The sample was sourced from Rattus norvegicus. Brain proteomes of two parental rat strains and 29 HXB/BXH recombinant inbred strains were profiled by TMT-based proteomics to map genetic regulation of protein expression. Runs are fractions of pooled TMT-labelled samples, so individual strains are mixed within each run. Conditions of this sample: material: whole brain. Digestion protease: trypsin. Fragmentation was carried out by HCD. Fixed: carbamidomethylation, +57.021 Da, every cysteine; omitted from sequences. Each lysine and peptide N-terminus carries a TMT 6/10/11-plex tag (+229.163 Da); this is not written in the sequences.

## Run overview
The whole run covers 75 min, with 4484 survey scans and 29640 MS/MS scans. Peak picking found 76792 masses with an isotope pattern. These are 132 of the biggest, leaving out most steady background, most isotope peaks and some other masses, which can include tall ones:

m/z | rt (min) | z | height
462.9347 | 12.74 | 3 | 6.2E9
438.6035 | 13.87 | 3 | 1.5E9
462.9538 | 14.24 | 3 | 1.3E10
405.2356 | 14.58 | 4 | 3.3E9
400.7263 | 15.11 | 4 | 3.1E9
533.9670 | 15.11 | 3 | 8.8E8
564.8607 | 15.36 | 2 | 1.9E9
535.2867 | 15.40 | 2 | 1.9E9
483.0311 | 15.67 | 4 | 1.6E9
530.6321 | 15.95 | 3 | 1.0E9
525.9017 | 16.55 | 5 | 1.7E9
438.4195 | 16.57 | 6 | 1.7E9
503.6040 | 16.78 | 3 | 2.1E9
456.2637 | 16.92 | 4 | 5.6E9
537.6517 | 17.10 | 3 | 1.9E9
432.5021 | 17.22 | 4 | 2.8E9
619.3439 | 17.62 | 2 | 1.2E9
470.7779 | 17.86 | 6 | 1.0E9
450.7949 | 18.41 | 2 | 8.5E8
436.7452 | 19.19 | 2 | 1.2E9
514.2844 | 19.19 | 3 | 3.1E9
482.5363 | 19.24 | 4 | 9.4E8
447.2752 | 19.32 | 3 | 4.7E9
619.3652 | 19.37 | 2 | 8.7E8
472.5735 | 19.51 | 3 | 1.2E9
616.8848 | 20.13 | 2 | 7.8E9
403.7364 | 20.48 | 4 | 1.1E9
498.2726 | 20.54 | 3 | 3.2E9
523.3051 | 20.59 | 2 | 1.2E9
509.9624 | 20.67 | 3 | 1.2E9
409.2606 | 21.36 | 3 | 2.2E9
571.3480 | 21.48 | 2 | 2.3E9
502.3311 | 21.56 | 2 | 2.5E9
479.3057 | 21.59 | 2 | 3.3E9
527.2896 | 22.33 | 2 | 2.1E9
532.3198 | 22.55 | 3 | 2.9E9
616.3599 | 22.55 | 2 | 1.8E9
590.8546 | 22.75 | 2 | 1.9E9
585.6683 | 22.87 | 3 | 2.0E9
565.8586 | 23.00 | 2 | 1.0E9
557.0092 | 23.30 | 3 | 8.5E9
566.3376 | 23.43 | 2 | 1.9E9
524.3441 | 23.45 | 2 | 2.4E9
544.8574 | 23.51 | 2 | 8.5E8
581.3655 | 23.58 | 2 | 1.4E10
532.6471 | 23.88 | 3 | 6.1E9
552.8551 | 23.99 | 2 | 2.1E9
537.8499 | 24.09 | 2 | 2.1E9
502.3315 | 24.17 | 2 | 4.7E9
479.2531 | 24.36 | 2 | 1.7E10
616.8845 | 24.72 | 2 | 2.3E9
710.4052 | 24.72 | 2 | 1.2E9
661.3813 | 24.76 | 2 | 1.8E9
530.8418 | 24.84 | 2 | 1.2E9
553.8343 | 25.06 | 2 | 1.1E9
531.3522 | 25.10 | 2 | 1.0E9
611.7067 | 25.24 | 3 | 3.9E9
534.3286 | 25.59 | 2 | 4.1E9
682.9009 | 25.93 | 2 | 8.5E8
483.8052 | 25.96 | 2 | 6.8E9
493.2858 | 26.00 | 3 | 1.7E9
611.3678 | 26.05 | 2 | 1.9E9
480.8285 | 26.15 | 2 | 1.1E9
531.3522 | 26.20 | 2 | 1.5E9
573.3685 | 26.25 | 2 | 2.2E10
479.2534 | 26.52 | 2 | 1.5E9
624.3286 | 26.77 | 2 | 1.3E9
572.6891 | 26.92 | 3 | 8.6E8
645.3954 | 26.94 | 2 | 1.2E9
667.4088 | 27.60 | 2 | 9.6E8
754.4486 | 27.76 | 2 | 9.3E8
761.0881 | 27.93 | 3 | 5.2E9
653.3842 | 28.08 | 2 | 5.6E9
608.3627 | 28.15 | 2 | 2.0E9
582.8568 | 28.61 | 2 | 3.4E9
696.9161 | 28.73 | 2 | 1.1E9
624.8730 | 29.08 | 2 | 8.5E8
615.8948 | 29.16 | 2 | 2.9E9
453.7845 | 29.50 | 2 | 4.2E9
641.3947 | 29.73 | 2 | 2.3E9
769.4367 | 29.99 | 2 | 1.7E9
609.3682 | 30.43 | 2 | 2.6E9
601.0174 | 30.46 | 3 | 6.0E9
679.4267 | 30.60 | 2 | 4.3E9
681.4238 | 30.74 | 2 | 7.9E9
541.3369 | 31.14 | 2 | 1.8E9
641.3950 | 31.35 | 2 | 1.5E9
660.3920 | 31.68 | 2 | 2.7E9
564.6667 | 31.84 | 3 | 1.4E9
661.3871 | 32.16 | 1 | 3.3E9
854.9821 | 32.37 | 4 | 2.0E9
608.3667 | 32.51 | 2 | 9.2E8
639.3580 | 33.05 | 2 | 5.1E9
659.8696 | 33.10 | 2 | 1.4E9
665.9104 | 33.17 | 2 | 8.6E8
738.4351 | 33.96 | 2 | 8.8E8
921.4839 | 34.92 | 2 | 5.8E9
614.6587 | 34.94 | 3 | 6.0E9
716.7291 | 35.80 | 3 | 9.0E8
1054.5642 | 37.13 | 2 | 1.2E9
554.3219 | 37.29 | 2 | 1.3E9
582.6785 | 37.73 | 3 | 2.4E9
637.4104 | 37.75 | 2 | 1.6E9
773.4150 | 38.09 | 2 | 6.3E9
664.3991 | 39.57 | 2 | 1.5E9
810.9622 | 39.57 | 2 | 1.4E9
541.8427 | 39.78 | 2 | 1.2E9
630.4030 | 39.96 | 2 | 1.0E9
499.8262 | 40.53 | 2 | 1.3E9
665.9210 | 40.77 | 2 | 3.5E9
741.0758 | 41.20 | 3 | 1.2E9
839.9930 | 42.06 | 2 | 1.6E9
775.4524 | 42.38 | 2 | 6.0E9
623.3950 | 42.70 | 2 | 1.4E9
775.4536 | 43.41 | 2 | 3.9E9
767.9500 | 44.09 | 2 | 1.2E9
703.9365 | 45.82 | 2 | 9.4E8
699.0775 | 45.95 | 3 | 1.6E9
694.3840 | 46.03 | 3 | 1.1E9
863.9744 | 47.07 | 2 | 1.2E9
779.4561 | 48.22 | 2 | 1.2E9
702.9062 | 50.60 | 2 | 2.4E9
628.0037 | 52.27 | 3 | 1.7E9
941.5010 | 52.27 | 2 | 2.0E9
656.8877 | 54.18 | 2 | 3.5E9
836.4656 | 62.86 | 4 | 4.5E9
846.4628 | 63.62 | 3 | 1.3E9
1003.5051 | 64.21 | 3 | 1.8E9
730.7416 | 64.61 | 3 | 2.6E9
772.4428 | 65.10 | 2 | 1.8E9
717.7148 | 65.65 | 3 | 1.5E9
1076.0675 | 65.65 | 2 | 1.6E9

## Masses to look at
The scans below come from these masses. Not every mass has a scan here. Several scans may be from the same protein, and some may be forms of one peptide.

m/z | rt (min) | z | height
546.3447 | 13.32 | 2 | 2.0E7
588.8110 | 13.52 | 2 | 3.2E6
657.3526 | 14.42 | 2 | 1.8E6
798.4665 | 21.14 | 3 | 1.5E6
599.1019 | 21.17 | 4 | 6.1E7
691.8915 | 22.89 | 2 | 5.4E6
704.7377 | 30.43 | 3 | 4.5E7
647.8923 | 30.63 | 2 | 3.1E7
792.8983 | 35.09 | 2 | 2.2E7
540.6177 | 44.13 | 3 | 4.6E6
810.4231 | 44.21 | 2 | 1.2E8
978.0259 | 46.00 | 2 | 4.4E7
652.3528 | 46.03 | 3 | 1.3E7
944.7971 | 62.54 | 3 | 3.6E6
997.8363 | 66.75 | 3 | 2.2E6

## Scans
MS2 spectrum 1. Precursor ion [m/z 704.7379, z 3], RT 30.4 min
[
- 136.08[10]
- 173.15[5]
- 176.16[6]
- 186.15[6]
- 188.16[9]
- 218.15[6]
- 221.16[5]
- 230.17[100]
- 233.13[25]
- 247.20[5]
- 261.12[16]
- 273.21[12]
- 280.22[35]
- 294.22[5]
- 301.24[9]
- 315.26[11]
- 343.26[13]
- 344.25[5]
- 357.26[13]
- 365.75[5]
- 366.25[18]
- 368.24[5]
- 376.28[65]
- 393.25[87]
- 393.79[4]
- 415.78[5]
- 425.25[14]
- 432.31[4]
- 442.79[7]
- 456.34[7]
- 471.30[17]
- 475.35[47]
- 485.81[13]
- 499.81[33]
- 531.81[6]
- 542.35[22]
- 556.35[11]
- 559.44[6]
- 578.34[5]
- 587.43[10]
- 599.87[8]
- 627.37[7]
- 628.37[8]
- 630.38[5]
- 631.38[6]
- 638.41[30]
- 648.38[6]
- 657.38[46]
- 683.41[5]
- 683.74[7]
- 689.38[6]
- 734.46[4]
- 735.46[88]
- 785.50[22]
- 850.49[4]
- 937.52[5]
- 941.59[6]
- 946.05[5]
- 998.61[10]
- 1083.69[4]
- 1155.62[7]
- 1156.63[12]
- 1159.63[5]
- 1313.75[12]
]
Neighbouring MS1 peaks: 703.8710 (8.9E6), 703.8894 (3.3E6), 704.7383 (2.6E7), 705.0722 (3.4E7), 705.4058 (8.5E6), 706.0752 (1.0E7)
Proposed peptide: KM[Oxidation]DVGGLSDPYVK
Assignment confidence: 99%
Protein: Synaptotagmin-1 (Syt1, P21707) (or a close relative)
Matched peaks:
[
- 136.08[10] immonium Y
- 173.15[5] n/a
- 176.16[6] n/a
- 186.15[6] n/a
- 188.16[9] n/a
- 218.15[6] n/a
- 221.16[5] n/a
- 230.17[100] cleaved tag
- 233.13[25] n/a
- 247.20[5] n/a
- 261.12[16] n/a
- 273.21[12] n/a
- 280.22[35] n/a
- 294.22[5] b1^2
- 301.24[9] n/a
- 315.26[11] n/a
- 343.26[13] n/a
- 344.25[5] n/a
- 357.26[13] n/a
- 365.75[5] n/a
- 366.25[18] n/a
- 368.24[5] y4^2
- 376.28[65] y1
- 393.25[87] n/a
- 393.79[4] n/a
- 415.78[5] n/a
- 425.25[14] b3^2
- 432.31[4] n/a
- 442.79[7] n/a
- 456.34[7] n/a
- 471.30[17] n/a
- 475.35[47] y2
- 485.81[13] n/a
- 499.81[33] n/a
- 531.81[6] b6^2
- 542.35[22] n/a
- 556.35[11] n/a
- 559.44[6] a1
- 578.34[5] n/a
- 587.43[10] b1
- 599.87[8] n/a
- 627.37[7] n/a
- 628.37[8] n/a
- 630.38[5] n/a
- 631.38[6] n/a
- 638.41[30] y3
- 648.38[6] n/a
- 657.38[46] n/a
- 683.41[5] p-CH4SO^3
- 683.74[7] p-CH4SO^3 13C
- 689.38[6] b9^2
- 734.46[4] n/a
- 735.46[88] y4
- 785.50[22] b3-CH4SO
- 850.49[4] y5
- 937.52[5] y6
- 941.59[6] b5-CH4SO
- 946.05[5] n/a
- 998.61[10] b6-CH4SO
- 1083.69[4] n/a
- 1155.62[7] n/a
- 1156.63[12] n/a
- 1159.63[5] n/a
- 1313.75[12] b9-CH4SO
]

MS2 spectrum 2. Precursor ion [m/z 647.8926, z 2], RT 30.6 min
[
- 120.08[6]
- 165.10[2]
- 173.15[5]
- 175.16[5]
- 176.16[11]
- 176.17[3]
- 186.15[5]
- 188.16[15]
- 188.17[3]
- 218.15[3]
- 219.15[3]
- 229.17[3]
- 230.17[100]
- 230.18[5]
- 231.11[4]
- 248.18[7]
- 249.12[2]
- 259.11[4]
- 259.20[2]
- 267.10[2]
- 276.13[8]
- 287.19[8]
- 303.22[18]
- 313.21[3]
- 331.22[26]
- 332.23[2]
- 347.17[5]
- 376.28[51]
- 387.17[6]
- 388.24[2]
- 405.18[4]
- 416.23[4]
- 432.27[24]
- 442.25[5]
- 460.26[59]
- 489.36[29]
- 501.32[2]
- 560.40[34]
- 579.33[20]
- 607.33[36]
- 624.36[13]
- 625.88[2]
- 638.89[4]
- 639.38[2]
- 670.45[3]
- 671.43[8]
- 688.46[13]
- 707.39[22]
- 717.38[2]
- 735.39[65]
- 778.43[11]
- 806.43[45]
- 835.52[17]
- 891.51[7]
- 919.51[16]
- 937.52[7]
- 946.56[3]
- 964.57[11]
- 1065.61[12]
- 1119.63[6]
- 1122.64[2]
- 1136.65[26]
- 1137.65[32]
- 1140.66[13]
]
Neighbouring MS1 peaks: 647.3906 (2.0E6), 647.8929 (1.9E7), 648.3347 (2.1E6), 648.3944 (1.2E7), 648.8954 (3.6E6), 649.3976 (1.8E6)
Proposed peptide: TEFQALK
Assignment confidence: 99%
Protein: Neurabin-1 (Ppp1r9a, O35867)
Matched peaks:
[
- 120.08[6] immonium F
- 165.10[2] n/a
- 173.15[5] n/a
- 175.16[5] n/a
- 176.16[11] n/a
- 176.17[3] n/a
- 186.15[5] n/a
- 188.16[15] n/a
- 188.17[3] n/a
- 218.15[3] n/a
- 219.15[3] n/a
- 229.17[3] n/a
- 230.17[100] cleaved tag
- 230.18[5] n/a
- 231.11[4] n/a
- 248.18[7] n/a
- 249.12[2] n/a
- 259.11[4] n/a
- 259.20[2] n/a
- 267.10[2] n/a
- 276.13[8] int FQ
- 287.19[8] n/a
- 303.22[18] a1
- 313.21[3] n/a
- 331.22[26] b1
- 332.23[2] n/a
- 347.17[5] int FQA
- 376.28[51] y1
- 387.17[6] int EFQ-H2O
- 388.24[2] n/a
- 405.18[4] int EFQ
- 416.23[4] n/a
- 432.27[24] a2
- 442.25[5] b2-H2O
- 460.26[59] b2
- 489.36[29] y2
- 501.32[2] n/a
- 560.40[34] y3
- 579.33[20] a3
- 607.33[36] b3
- 624.36[13] n/a
- 625.88[2] n/a
- 638.89[4] p-H2O^2
- 639.38[2] p-NH3^2
- 670.45[3] y4-H2O
- 671.43[8] y4-NH3
- 688.46[13] y4
- 707.39[22] a4
- 717.38[2] b4-H2O
- 735.39[65] b4
- 778.43[11] a5
- 806.43[45] b5
- 835.52[17] y5
- 891.51[7] a6
- 919.51[16] b6
- 937.52[7] n/a
- 946.56[3] y6-H2O
- 964.57[11] y6
- 1065.61[12] n/a
- 1119.63[6] n/a
- 1122.64[2] n/a
- 1136.65[26] n/a
- 1137.65[32] n/a
- 1140.66[13] n/a
]

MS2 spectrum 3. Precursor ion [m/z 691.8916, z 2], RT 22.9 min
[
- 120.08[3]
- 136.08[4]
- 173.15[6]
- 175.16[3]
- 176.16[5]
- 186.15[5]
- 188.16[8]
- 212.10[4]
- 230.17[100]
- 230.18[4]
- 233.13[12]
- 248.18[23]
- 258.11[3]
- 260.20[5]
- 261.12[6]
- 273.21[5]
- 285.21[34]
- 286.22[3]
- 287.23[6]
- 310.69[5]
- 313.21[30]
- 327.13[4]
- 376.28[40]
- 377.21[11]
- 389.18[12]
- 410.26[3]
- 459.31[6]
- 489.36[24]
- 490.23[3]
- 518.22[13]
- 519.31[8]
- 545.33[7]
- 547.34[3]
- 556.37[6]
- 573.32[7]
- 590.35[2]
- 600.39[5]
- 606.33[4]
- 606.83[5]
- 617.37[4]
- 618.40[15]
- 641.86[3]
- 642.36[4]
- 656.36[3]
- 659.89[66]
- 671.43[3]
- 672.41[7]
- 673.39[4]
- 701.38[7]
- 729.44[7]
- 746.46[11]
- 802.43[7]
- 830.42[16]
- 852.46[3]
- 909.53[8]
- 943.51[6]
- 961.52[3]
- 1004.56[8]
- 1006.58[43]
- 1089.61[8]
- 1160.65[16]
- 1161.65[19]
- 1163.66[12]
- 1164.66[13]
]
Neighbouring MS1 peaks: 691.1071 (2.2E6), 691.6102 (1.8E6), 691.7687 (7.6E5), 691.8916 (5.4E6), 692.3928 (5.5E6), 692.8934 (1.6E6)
Proposed peptide: M[Oxidation]PYQEIK
Assignment confidence: 99%
Protein: Protein diaphanous homolog 1 (Diaph1, F1M775)
Matched peaks:
[
- 120.08[3] n/a
- 136.08[4] immonium Y
- 173.15[6] n/a
- 175.16[3] n/a
- 176.16[5] n/a
- 186.15[5] n/a
- 188.16[8] n/a
- 212.10[4] n/a
- 230.17[100] cleaved tag
- 230.18[4] n/a
- 233.13[12] n/a
- 248.18[23] n/a
- 258.11[3] n/a
- 260.20[5] n/a
- 261.12[6] n/a
- 273.21[5] n/a
- 285.21[34] n/a
- 286.22[3] n/a
- 287.23[6] n/a
- 310.69[5] n/a
- 313.21[30] n/a
- 327.13[4] n/a
- 376.28[40] y1
- 377.21[11] b1
- 389.18[12] int PYQ
- 410.26[3] b2-CH4SO
- 459.31[6] n/a
- 489.36[24] y2
- 490.23[3] n/a
- 518.22[13] int PYQE
- 519.31[8] n/a
- 545.33[7] n/a
- 547.34[3] n/a
- 556.37[6] n/a
- 573.32[7] b3-CH4SO
- 590.35[2] n/a
- 600.39[5] y3-H2O
- 606.33[4] n/a
- 606.83[5] n/a
- 617.37[4] n/a
- 618.40[15] y3
- 641.86[3] n/a
- 642.36[4] n/a
- 656.36[3] n/a
- 659.89[66] p-CH4SO^2
- 671.43[3] n/a
- 672.41[7] n/a
- 673.39[4] n/a
- 701.38[7] b4-CH4SO
- 729.44[7] y4-NH3
- 746.46[11] y4
- 802.43[7] n/a
- 830.42[16] b5-CH4SO
- 852.46[3] n/a
- 909.53[8] y5
- 943.51[6] b6-CH4SO
- 961.52[3] n/a
- 1004.56[8] n/a
- 1006.58[43] y6
- 1089.61[8] n/a
- 1160.65[16] n/a
- 1161.65[19] n/a
- 1163.66[12] n/a
- 1164.66[13] n/a
]

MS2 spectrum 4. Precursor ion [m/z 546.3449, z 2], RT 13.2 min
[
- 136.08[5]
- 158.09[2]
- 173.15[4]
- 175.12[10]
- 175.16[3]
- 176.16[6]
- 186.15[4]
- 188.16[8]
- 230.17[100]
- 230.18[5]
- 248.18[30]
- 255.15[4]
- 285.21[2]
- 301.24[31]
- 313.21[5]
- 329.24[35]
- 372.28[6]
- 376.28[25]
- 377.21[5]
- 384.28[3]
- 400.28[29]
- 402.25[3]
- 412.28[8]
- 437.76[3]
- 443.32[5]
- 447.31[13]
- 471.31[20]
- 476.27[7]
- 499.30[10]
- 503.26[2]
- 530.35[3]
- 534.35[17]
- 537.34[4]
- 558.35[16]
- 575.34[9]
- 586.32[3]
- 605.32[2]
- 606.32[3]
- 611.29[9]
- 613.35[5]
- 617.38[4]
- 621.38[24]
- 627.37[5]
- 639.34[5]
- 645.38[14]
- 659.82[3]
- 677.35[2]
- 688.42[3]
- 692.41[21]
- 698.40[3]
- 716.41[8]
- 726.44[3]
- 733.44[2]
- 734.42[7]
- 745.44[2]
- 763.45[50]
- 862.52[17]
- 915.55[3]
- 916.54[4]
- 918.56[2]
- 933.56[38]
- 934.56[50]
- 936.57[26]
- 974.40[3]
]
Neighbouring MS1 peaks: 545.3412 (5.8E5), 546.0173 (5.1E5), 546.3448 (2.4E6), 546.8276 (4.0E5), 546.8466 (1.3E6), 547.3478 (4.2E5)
Proposed peptide: VAASSAK
Assignment confidence: 99%
Protein: Protein diaphanous homolog 1 (Diaph1, F1M775) (or a close relative)
Matched peaks:
[
- 136.08[5] n/a
- 158.09[2] n/a
- 173.15[4] n/a
- 175.12[10] n/a
- 175.16[3] n/a
- 176.16[6] n/a
- 186.15[4] n/a
- 188.16[8] n/a
- 230.17[100] cleaved tag
- 230.18[5] n/a
- 248.18[30] n/a
- 255.15[4] n/a
- 285.21[2] n/a
- 301.24[31] a1
- 313.21[5] n/a
- 329.24[35] b1
- 372.28[6] a2
- 376.28[25] y1
- 377.21[5] n/a
- 384.28[3] n/a
- 400.28[29] b2
- 402.25[3] n/a
- 412.28[8] n/a
- 437.76[3] n/a
- 443.32[5] a3
- 447.31[13] y2
- 471.31[20] b3
- 476.27[7] n/a
- 499.30[10] n/a
- 503.26[2] n/a
- 530.35[3] a4
- 534.35[17] y3
- 537.34[4] p-H2O^2
- 558.35[16] b4
- 575.34[9] n/a
- 586.32[3] n/a
- 605.32[2] n/a
- 606.32[3] n/a
- 611.29[9] n/a
- 613.35[5] n/a
- 617.38[4] a5
- 621.38[24] y4
- 627.37[5] b5-H2O
- 639.34[5] n/a
- 645.38[14] b5
- 659.82[3] n/a
- 677.35[2] n/a
- 688.42[3] a6
- 692.41[21] y5
- 698.40[3] b6-H2O
- 716.41[8] b6
- 726.44[3] n/a
- 733.44[2] n/a
- 734.42[7] n/a
- 745.44[2] y6-H2O
- 763.45[50] y6
- 862.52[17] n/a
- 915.55[3] n/a
- 916.54[4] n/a
- 918.56[2] n/a
- 933.56[38] n/a
- 934.56[50] n/a
- 936.57[26] n/a
- 974.40[3] n/a
]

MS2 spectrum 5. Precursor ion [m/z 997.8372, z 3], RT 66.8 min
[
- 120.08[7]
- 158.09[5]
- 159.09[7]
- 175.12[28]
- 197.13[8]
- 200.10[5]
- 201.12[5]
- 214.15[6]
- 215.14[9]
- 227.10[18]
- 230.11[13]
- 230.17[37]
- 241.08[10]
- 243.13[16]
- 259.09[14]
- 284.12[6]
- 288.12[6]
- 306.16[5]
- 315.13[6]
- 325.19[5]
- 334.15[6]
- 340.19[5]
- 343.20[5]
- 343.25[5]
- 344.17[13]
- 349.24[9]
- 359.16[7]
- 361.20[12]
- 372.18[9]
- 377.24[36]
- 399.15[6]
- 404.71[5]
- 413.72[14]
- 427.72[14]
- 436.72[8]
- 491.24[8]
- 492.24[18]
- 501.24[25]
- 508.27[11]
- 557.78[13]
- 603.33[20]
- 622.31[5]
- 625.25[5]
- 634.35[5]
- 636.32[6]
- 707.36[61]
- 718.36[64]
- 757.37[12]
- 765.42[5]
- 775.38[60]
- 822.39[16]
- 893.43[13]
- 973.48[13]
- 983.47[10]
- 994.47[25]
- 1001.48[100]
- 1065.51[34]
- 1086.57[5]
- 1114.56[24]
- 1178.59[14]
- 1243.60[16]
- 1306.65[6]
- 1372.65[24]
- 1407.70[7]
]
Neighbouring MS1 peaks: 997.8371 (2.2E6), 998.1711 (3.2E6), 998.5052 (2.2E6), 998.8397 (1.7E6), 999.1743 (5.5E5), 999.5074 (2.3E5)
Proposed peptide: FPEDGPELEEVLTQLATADAQFWR
Assignment confidence: 99%
Protein: Dipeptidyl peptidase 3 (Dpp3, O55096)
Matched peaks:
[
- 120.08[7] immonium F
- 158.09[5] y1-NH3
- 159.09[7] immonium W
- 175.12[28] y1
- 197.13[8] int LT-H2O
- 200.10[5] int AQ
- 201.12[5] n/a
- 214.15[6] n/a
- 215.14[9] int LT
- 227.10[18] int PE
- 230.11[13] int TQ
- 230.17[37] cleaved tag
- 241.08[10] int EE-H2O
- 243.13[16] int EL
- 259.09[14] int EE
- 284.12[6] int GPE
- 288.12[6] int TAD
- 306.16[5] int FW-CO
- 315.13[6] int DAQ
- 325.19[5] int LTQ-H2O
- 334.15[6] int FW
- 340.19[5] int PEL
- 343.20[5] int LTQ
- 343.25[5] n/a
- 344.17[13] y2-NH3
- 349.24[9] a1
- 359.16[7] int ATAD
- 361.20[12] y2
- 372.18[9] int ELE
- 377.24[36] b1
- 399.15[6] int PEDG
- 404.71[5] n/a
- 413.72[14] n/a
- 427.72[14] n/a
- 436.72[8] n/a
- 491.24[8] y3-NH3
- 492.24[18] n/a
- 501.24[25] n/a
- 508.27[11] y3
- 557.78[13] n/a
- 603.33[20] b3
- 622.31[5] n/a
- 625.25[5] int PEDGPE
- 634.35[5] n/a
- 636.32[6] y4
- 707.36[61] y5
- 718.36[64] b4
- 757.37[12] b5-H2O
- 765.42[5] n/a
- 775.38[60] b5
- 822.39[16] y6
- 893.43[13] y7
- 973.48[13] a7
- 983.47[10] b7-H2O
- 994.47[25] y8
- 1001.48[100] b7
- 1065.51[34] y9
- 1086.57[5] a8
- 1114.56[24] b8
- 1178.59[14] y10
- 1243.60[16] b9
- 1306.65[6] y11
- 1372.65[24] b10
- 1407.70[7] y12
]

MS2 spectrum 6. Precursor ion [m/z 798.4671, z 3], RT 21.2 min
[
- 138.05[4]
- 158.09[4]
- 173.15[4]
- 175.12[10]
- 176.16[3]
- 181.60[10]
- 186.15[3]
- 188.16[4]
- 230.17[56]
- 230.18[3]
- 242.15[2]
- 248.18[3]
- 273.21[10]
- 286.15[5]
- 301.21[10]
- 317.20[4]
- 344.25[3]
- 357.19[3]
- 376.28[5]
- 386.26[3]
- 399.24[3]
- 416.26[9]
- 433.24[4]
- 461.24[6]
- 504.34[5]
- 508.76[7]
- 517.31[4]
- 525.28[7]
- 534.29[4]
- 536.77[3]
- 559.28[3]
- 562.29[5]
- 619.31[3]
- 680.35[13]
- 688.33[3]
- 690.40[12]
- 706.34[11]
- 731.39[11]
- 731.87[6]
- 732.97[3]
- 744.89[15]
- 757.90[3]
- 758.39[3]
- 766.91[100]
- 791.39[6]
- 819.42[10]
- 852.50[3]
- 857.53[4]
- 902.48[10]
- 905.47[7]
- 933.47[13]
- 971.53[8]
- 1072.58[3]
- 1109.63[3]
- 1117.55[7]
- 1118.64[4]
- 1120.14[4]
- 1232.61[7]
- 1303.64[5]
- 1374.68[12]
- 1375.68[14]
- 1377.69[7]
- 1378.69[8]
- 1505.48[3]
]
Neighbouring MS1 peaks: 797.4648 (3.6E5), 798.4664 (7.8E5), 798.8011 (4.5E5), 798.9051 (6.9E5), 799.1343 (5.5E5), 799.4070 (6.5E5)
Proposed peptide: STFDKPKPDGEQK
Assignment confidence: 90%
Protein: Neurabin-1 (Ppp1r9a, O35867)
Matched peaks:
[
- 138.05[4] n/a
- 158.09[4] n/a
- 173.15[4] n/a
- 175.12[10] n/a
- 176.16[3] n/a
- 181.60[10] n/a
- 186.15[3] n/a
- 188.16[4] n/a
- 230.17[56] cleaved tag
- 230.18[3] n/a
- 242.15[2] n/a
- 248.18[3] n/a
- 273.21[10] n/a
- 286.15[5] n/a
- 301.21[10] n/a
- 317.20[4] b1
- 344.25[3] n/a
- 357.19[3] n/a
- 376.28[5] y1
- 386.26[3] n/a
- 399.24[3] n/a
- 416.26[9] n/a
- 433.24[4] n/a
- 461.24[6] n/a
- 504.34[5] y2
- 508.76[7] n/a
- 517.31[4] n/a
- 525.28[7] n/a
- 534.29[4] n/a
- 536.77[3] n/a
- 559.28[3] n/a
- 562.29[5] n/a
- 619.31[3] n/a
- 680.35[13] b4
- 688.33[3] n/a
- 690.40[12] y4
- 706.34[11] n/a
- 731.39[11] n/a
- 731.87[6] n/a
- 732.97[3] n/a
- 744.89[15] n/a
- 757.90[3] n/a
- 758.39[3] n/a
- 766.91[100] n/a
- 791.39[6] n/a
- 819.42[10] n/a
- 852.50[3] b9^2
- 857.53[4] y9^2
- 902.48[10] y6
- 905.47[7] n/a
- 933.47[13] n/a
- 971.53[8] n/a
- 1072.58[3] n/a
- 1109.63[3] n/a
- 1117.55[7] n/a
- 1118.64[4] n/a
- 1120.14[4] n/a
- 1232.61[7] n/a
- 1303.64[5] n/a
- 1374.68[12] n/a
- 1375.68[14] n/a
- 1377.69[7] n/a
- 1378.69[8] n/a
- 1505.48[3] n/a
]
Likely also present: ACTGSLNM[Oxidation]TLQR, 2+, precursor 798.91. Ions: y1 = 175.12, y3 = 416.26, b2 = 461.24, y4 = 517.31, b3 = 562.29, b4 = 619.31, b5 = 706.34, b6 = 819.42, b7 = 933.47

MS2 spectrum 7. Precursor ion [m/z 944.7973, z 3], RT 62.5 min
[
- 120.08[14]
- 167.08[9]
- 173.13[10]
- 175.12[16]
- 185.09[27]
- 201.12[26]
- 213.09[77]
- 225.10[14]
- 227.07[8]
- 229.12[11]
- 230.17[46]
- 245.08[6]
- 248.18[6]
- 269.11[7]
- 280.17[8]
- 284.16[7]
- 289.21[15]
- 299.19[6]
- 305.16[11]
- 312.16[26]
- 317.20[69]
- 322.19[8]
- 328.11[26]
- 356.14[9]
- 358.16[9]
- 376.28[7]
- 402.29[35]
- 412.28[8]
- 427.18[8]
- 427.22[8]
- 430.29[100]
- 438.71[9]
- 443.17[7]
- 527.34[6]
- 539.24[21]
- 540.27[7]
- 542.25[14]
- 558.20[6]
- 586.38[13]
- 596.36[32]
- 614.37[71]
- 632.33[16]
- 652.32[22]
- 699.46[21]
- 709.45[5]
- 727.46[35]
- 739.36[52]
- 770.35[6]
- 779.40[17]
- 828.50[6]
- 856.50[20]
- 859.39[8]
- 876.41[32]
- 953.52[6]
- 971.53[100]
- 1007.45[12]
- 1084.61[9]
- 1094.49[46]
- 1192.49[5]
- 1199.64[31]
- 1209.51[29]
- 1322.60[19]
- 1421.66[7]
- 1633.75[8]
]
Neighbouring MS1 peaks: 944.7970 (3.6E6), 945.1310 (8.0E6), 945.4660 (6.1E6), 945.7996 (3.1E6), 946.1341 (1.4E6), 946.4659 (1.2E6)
Proposed peptide: SLPSLEDIDPDVLDSMHSLGCFR
Assignment confidence: 99%
Protein: Serine/threonine-protein kinase BRSK2 (Brsk2, D3ZML2)
Matched peaks:
[
- 120.08[14] immonium F
- 167.08[9] int PS-H2O
- 173.13[10] int SL-CO
- 175.12[16] y1
- 185.09[27] int PS
- 201.12[26] int SL
- 213.09[77] int DP
- 225.10[14] int HS
- 227.07[8] int ED-H2O
- 229.12[11] int DI
- 230.17[46] cleaved tag
- 245.08[6] int ED
- 248.18[6] n/a
- 269.11[7] int MH
- 280.17[8] n/a
- 284.16[7] n/a
- 289.21[15] a1
- 299.19[6] n/a
- 305.16[11] y2-NH3
- 312.16[26] int PDV
- 317.20[69] b1
- 322.19[8] y2
- 328.11[26] int DPD
- 356.14[9] int SMH
- 358.16[9] int LED
- 376.28[7] n/a
- 402.29[35] a2
- 412.28[8] b2-H2O
- 427.18[8] int DPDV
- 427.22[8] int PSLE
- 430.29[100] b2
- 438.71[9] y7^2
- 443.17[7] int SMHS
- 527.34[6] b3
- 539.24[21] y4
- 540.27[7] int PDVLD
- 542.25[14] int PSLED
- 558.20[6] n/a
- 586.38[13] a4
- 596.36[32] b4-H2O
- 614.37[71] b4
- 632.33[16] n/a
- 652.32[22] y5
- 699.46[21] a5
- 709.45[5] b5-H2O
- 727.46[35] b5
- 739.36[52] y6
- 770.35[6] n/a
- 779.40[17] n/a
- 828.50[6] a6
- 856.50[20] b6
- 859.39[8] y7-NH3
- 876.41[32] y7
- 953.52[6] b7-H2O
- 971.53[100] b7
- 1007.45[12] y8
- 1084.61[9] b8
- 1094.49[46] y9
- 1192.49[5] y10-NH3
- 1199.64[31] b9
- 1209.51[29] y10
- 1322.60[19] y11
- 1421.66[7] y12
- 1633.75[8] y14
]

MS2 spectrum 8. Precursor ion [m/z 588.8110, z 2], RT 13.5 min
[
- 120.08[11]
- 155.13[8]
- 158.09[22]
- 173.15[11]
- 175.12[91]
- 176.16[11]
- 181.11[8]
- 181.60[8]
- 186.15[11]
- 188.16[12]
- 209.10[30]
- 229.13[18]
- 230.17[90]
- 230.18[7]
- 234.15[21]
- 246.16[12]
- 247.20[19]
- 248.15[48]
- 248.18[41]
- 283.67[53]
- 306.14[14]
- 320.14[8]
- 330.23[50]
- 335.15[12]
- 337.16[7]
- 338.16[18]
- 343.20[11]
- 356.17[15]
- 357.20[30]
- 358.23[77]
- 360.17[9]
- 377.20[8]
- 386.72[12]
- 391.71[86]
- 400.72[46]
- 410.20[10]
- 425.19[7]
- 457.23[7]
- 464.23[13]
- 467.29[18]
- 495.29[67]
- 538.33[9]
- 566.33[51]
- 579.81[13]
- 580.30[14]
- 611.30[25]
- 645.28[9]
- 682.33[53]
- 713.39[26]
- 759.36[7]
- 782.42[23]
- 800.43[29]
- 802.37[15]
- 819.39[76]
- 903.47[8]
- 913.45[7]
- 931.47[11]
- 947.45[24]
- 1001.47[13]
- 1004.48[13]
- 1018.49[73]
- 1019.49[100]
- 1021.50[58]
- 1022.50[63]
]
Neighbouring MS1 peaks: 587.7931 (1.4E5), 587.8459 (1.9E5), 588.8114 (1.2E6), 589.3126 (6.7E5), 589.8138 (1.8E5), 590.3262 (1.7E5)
Proposed peptide: QHAFSMAR
Assignment confidence: 99%
Protein: Synapsin-1 (Syn1, P09951)
Matched peaks:
[
- 120.08[11] immonium F
- 155.13[8] n/a
- 158.09[22] y1-NH3
- 173.15[11] n/a
- 175.12[91] y1
- 176.16[11] n/a
- 181.11[8] int HA-CO
- 181.60[8] n/a
- 186.15[11] n/a
- 188.16[12] n/a
- 209.10[30] int HA
- 229.13[18] y2-NH3
- 230.17[90] cleaved tag
- 230.18[7] n/a
- 234.15[21] n/a
- 246.16[12] y2
- 247.20[19] n/a
- 248.15[48] n/a
- 248.18[41] n/a
- 283.67[53] n/a
- 306.14[14] int AFS
- 320.14[8] n/a
- 330.23[50] a1
- 335.15[12] n/a
- 337.16[7] n/a
- 338.16[18] n/a
- 343.20[11] n/a
- 356.17[15] int HAF
- 357.20[30] b4^2
- 358.23[77] b1
- 360.17[9] y3-NH3
- 377.20[8] y3
- 386.72[12] n/a
- 391.71[86] b5-H2O^2
- 400.72[46] b5^2
- 410.20[10] y7^2
- 425.19[7] n/a
- 457.23[7] b6-H2O^2
- 464.23[13] y4
- 467.29[18] a2
- 495.29[67] b2
- 538.33[9] a3
- 566.33[51] b3
- 579.81[13] p-H2O^2
- 580.30[14] p-NH3^2
- 611.30[25] y5
- 645.28[9] n/a
- 682.33[53] y6
- 713.39[26] b4
- 759.36[7] n/a
- 782.42[23] b5-H2O
- 800.43[29] b5
- 802.37[15] y7-NH3
- 819.39[76] y7
- 903.47[8] a6
- 913.45[7] b6-H2O
- 931.47[11] b6
- 947.45[24] n/a
- 1001.47[13] n/a
- 1004.48[13] n/a
- 1018.49[73] n/a
- 1019.49[100] n/a
- 1021.50[58] n/a
- 1022.50[63] n/a
]

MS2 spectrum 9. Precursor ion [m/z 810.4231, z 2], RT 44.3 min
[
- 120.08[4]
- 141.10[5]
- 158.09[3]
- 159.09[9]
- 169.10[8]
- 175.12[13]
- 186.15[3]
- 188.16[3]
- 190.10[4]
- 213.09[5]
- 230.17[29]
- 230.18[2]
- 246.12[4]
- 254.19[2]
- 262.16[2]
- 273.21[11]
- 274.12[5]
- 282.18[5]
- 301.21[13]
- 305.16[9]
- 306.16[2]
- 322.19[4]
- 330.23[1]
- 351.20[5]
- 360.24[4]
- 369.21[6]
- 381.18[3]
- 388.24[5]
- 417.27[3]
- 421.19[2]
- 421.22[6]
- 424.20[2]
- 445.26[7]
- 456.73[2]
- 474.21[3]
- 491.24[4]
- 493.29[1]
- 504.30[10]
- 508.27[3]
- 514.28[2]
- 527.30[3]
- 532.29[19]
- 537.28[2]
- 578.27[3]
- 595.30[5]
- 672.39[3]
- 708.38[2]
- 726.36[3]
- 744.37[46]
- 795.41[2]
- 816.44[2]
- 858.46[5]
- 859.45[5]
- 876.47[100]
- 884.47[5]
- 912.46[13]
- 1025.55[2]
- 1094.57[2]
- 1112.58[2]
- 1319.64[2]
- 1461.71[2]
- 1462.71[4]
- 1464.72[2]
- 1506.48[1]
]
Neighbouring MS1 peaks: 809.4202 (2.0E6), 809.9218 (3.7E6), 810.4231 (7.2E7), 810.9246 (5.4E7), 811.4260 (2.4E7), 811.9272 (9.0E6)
Proposed peptide: ASGSPDPAISWFR
Assignment confidence: 99%
Protein: Neural cell adhesion molecule 2 (Ncam2, A0ABK0LEM6)
Matched peaks:
[
- 120.08[4] immonium F
- 141.10[5] int PA-CO
- 158.09[3] y1-NH3
- 159.09[9] immonium W
- 169.10[8] int PA
- 175.12[13] y1
- 186.15[3] n/a
- 188.16[3] n/a
- 190.10[4] n/a
- 213.09[5] int PD
- 230.17[29] cleaved tag
- 230.18[2] n/a
- 246.12[4] int SW-CO
- 254.19[2] n/a
- 262.16[2] n/a
- 273.21[11] a1
- 274.12[5] int SW
- 282.18[5] int PAI
- 301.21[13] b1
- 305.16[9] y2-NH3
- 306.16[2] n/a
- 322.19[4] y2
- 330.23[1] n/a
- 351.20[5] n/a
- 360.24[4] a2
- 369.21[6] int PAIS
- 381.18[3] int PDPA
- 388.24[5] b2
- 417.27[3] a3
- 421.19[2] int SWF
- 421.22[6] n/a
- 424.20[2] n/a
- 445.26[7] b3
- 456.73[2] n/a
- 474.21[3] n/a
- 491.24[4] y3-NH3
- 493.29[1] n/a
- 504.30[10] a4
- 508.27[3] y3
- 514.28[2] b4-H2O
- 527.30[3] n/a
- 532.29[19] b4
- 537.28[2] n/a
- 578.27[3] y4-NH3
- 595.30[5] y4
- 672.39[3] n/a
- 708.38[2] y5
- 726.36[3] b6-H2O
- 744.37[46] b6
- 795.41[2] n/a
- 816.44[2] n/a
- 858.46[5] y7-H2O
- 859.45[5] y7-NH3
- 876.47[100] y7
- 884.47[5] a8
- 912.46[13] b8
- 1025.55[2] b9
- 1094.57[2] b10-H2O
- 1112.58[2] b10
- 1319.64[2] y12
- 1461.71[2] n/a
- 1462.71[4] n/a
- 1464.72[2] n/a
- 1506.48[1] n/a
]

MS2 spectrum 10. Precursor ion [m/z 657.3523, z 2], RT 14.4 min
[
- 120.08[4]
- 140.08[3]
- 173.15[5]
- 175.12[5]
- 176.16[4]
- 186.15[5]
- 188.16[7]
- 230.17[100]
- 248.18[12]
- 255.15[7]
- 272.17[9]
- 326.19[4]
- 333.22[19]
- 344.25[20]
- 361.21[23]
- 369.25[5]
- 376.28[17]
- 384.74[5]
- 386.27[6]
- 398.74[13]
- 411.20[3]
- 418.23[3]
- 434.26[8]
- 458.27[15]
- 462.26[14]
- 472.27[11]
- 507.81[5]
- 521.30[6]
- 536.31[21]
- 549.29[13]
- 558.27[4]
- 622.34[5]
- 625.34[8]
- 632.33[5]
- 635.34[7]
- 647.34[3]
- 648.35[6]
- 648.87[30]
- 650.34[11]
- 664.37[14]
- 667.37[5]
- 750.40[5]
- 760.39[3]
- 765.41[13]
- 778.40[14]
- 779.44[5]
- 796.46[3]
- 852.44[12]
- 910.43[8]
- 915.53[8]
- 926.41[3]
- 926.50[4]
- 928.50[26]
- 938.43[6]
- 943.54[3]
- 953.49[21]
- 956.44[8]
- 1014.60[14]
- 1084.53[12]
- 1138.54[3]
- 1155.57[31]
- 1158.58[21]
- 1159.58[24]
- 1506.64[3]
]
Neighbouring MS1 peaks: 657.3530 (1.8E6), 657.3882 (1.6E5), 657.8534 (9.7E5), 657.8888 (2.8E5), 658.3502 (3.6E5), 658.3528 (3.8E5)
Proposed peptide: MTSTQCK
Assignment confidence: 99%
Protein: Ribonuclease 4 (Rnase4, O55004)
Matched peaks:
[
- 120.08[4] n/a
- 140.08[3] n/a
- 173.15[5] n/a
- 175.12[5] n/a
- 176.16[4] n/a
- 186.15[5] n/a
- 188.16[7] n/a
- 230.17[100] cleaved tag
- 248.18[12] n/a
- 255.15[7] n/a
- 272.17[9] n/a
- 326.19[4] n/a
- 333.22[19] a1
- 344.25[20] n/a
- 361.21[23] b1
- 369.25[5] n/a
- 376.28[17] y1
- 384.74[5] n/a
- 386.27[6] n/a
- 398.74[13] n/a
- 411.20[3] n/a
- 418.23[3] n/a
- 434.26[8] a2
- 458.27[15] n/a
- 462.26[14] b2
- 472.27[11] n/a
- 507.81[5] n/a
- 521.30[6] a3
- 536.31[21] y2
- 549.29[13] b3
- 558.27[4] n/a
- 622.34[5] a4
- 625.34[8] n/a
- 632.33[5] b4-H2O
- 635.34[7] n/a
- 647.34[3] y3-NH3
- 648.35[6] p-H2O^2
- 648.87[30] n/a
- 650.34[11] b4
- 664.37[14] y3
- 667.37[5] n/a
- 750.40[5] a5
- 760.39[3] b5-H2O
- 765.41[13] y4
- 778.40[14] b5
- 779.44[5] n/a
- 796.46[3] n/a
- 852.44[12] y5
- 910.43[8] a6
- 915.53[8] n/a
- 926.41[3] n/a
- 926.50[4] n/a
- 928.50[26] n/a
- 938.43[6] b6
- 943.54[3] n/a
- 953.49[21] y6
- 956.44[8] n/a
- 1014.60[14] n/a
- 1084.53[12] n/a
- 1138.54[3] n/a
- 1155.57[31] n/a
- 1158.58[21] n/a
- 1159.58[24] n/a
- 1506.64[3] n/a
]

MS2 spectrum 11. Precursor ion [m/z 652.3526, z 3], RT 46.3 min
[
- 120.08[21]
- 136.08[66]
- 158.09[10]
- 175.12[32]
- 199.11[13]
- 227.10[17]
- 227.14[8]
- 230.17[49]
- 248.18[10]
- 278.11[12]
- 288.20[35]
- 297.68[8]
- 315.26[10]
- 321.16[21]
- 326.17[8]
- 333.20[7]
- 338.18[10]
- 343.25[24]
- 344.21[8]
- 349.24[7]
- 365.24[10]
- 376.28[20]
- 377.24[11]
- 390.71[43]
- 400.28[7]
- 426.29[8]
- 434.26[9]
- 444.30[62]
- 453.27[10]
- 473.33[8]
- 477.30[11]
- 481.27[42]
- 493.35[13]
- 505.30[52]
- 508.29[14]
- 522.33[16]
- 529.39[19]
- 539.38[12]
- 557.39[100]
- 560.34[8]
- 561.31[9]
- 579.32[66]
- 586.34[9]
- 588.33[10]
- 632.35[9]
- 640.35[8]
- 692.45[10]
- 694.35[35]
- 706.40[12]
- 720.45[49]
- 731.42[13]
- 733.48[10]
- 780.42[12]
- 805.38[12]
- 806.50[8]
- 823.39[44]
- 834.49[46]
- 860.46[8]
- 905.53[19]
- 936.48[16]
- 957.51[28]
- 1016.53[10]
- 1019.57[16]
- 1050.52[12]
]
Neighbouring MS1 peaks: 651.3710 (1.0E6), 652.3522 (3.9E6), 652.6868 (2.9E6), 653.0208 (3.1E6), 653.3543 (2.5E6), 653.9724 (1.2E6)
Proposed peptide: LTIYNANIEDAGIYR
Assignment confidence: 99%
Protein: Neural cell adhesion molecule 2 (Ncam2, A0ABK0LEM6)
Matched peaks:
[
- 120.08[21] n/a
- 136.08[66] immonium Y
- 158.09[10] y1-NH3
- 175.12[32] y1
- 199.11[13] n/a
- 227.10[17] n/a
- 227.14[8] n/a
- 230.17[49] cleaved tag
- 248.18[10] n/a
- 278.11[12] int YN
- 288.20[35] n/a
- 297.68[8] n/a
- 315.26[10] a1
- 321.16[21] y2-NH3
- 326.17[8] n/a
- 333.20[7] n/a
- 338.18[10] y2
- 343.25[24] b1
- 344.21[8] n/a
- 349.24[7] n/a
- 365.24[10] n/a
- 376.28[20] n/a
- 377.24[11] n/a
- 390.71[43] n/a
- 400.28[7] n/a
- 426.29[8] b2-H2O
- 434.26[9] n/a
- 444.30[62] b2
- 453.27[10] n/a
- 473.33[8] n/a
- 477.30[11] n/a
- 481.27[42] n/a
- 493.35[13] n/a
- 505.30[52] n/a
- 508.29[14] y4
- 522.33[16] n/a
- 529.39[19] a3
- 539.38[12] b3-H2O
- 557.39[100] b3
- 560.34[8] n/a
- 561.31[9] n/a
- 579.32[66] y5
- 586.34[9] n/a
- 588.33[10] n/a
- 632.35[9] n/a
- 640.35[8] n/a
- 692.45[10] a4
- 694.35[35] y6
- 706.40[12] n/a
- 720.45[49] b4
- 731.42[13] n/a
- 733.48[10] n/a
- 780.42[12] n/a
- 805.38[12] y7-H2O
- 806.50[8] a5
- 823.39[44] y7
- 834.49[46] b5
- 860.46[8] n/a
- 905.53[19] b6
- 936.48[16] y8
- 957.51[28] n/a
- 1016.53[10] n/a
- 1019.57[16] b7
- 1050.52[12] y9
]
Likely also present: NHIADFAPEVAWVTR, 3+, precursor 652.35. Ions: b2 = 481.27, y4 = 561.31, y5 = 632.35, y6 = 731.42, b5 = 780.42, y7 = 860.46, y8 = 957.51

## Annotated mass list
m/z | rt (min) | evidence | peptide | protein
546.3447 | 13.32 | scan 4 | VAASSAK | Diaph1 (or a close relative)
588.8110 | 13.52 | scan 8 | QHAFSMAR | Syn1
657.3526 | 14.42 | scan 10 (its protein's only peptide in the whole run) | MTSTQCK | Rnase4 (rests on one peptide)
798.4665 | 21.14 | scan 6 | STFDKPKPDGEQK | Ppp1r9a
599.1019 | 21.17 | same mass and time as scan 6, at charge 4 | STFDKPKPDGEQK | Ppp1r9a
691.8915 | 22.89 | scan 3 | M[Oxidation]PYQEIK | Diaph1
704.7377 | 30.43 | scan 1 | KM[Oxidation]DVGGLSDPYVK | Syt1 (or a close relative)
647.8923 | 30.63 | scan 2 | TEFQALK | Ppp1r9a
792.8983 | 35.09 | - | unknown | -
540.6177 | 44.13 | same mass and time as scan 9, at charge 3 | ASGSPDPAISWFR | Ncam2
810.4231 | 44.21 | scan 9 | ASGSPDPAISWFR | Ncam2
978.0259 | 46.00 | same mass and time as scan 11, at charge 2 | LTIYNANIEDAGIYR | Ncam2
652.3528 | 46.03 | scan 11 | LTIYNANIEDAGIYR | Ncam2
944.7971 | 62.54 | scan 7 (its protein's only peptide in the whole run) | SLPSLEDIDPDVLDSMHSLGCFR | Brsk2 (rests on one peptide)
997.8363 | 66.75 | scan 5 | FPEDGPELEEVLTQLATADAQFWR | Dpp3

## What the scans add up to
- Scans 2 and 6: 2 peptides of Neurabin-1 (Ppp1r9a, O35867). These scans cover residues 25-44 of its 1095 residues.
- Scans 3 and 4: 2 peptides of Protein diaphanous homolog 1 (Diaph1, F1M775). These scans cover residues 862-868 and 1236-1242 of its 1265 residues. 1 of the peptides could also come from a close relative.
- Scans 9 and 11: 2 peptides of Neural cell adhesion molecule 2 (Ncam2, A0ABK0LEM6). These scans cover residues 78-92 and 234-246 of its 837 residues.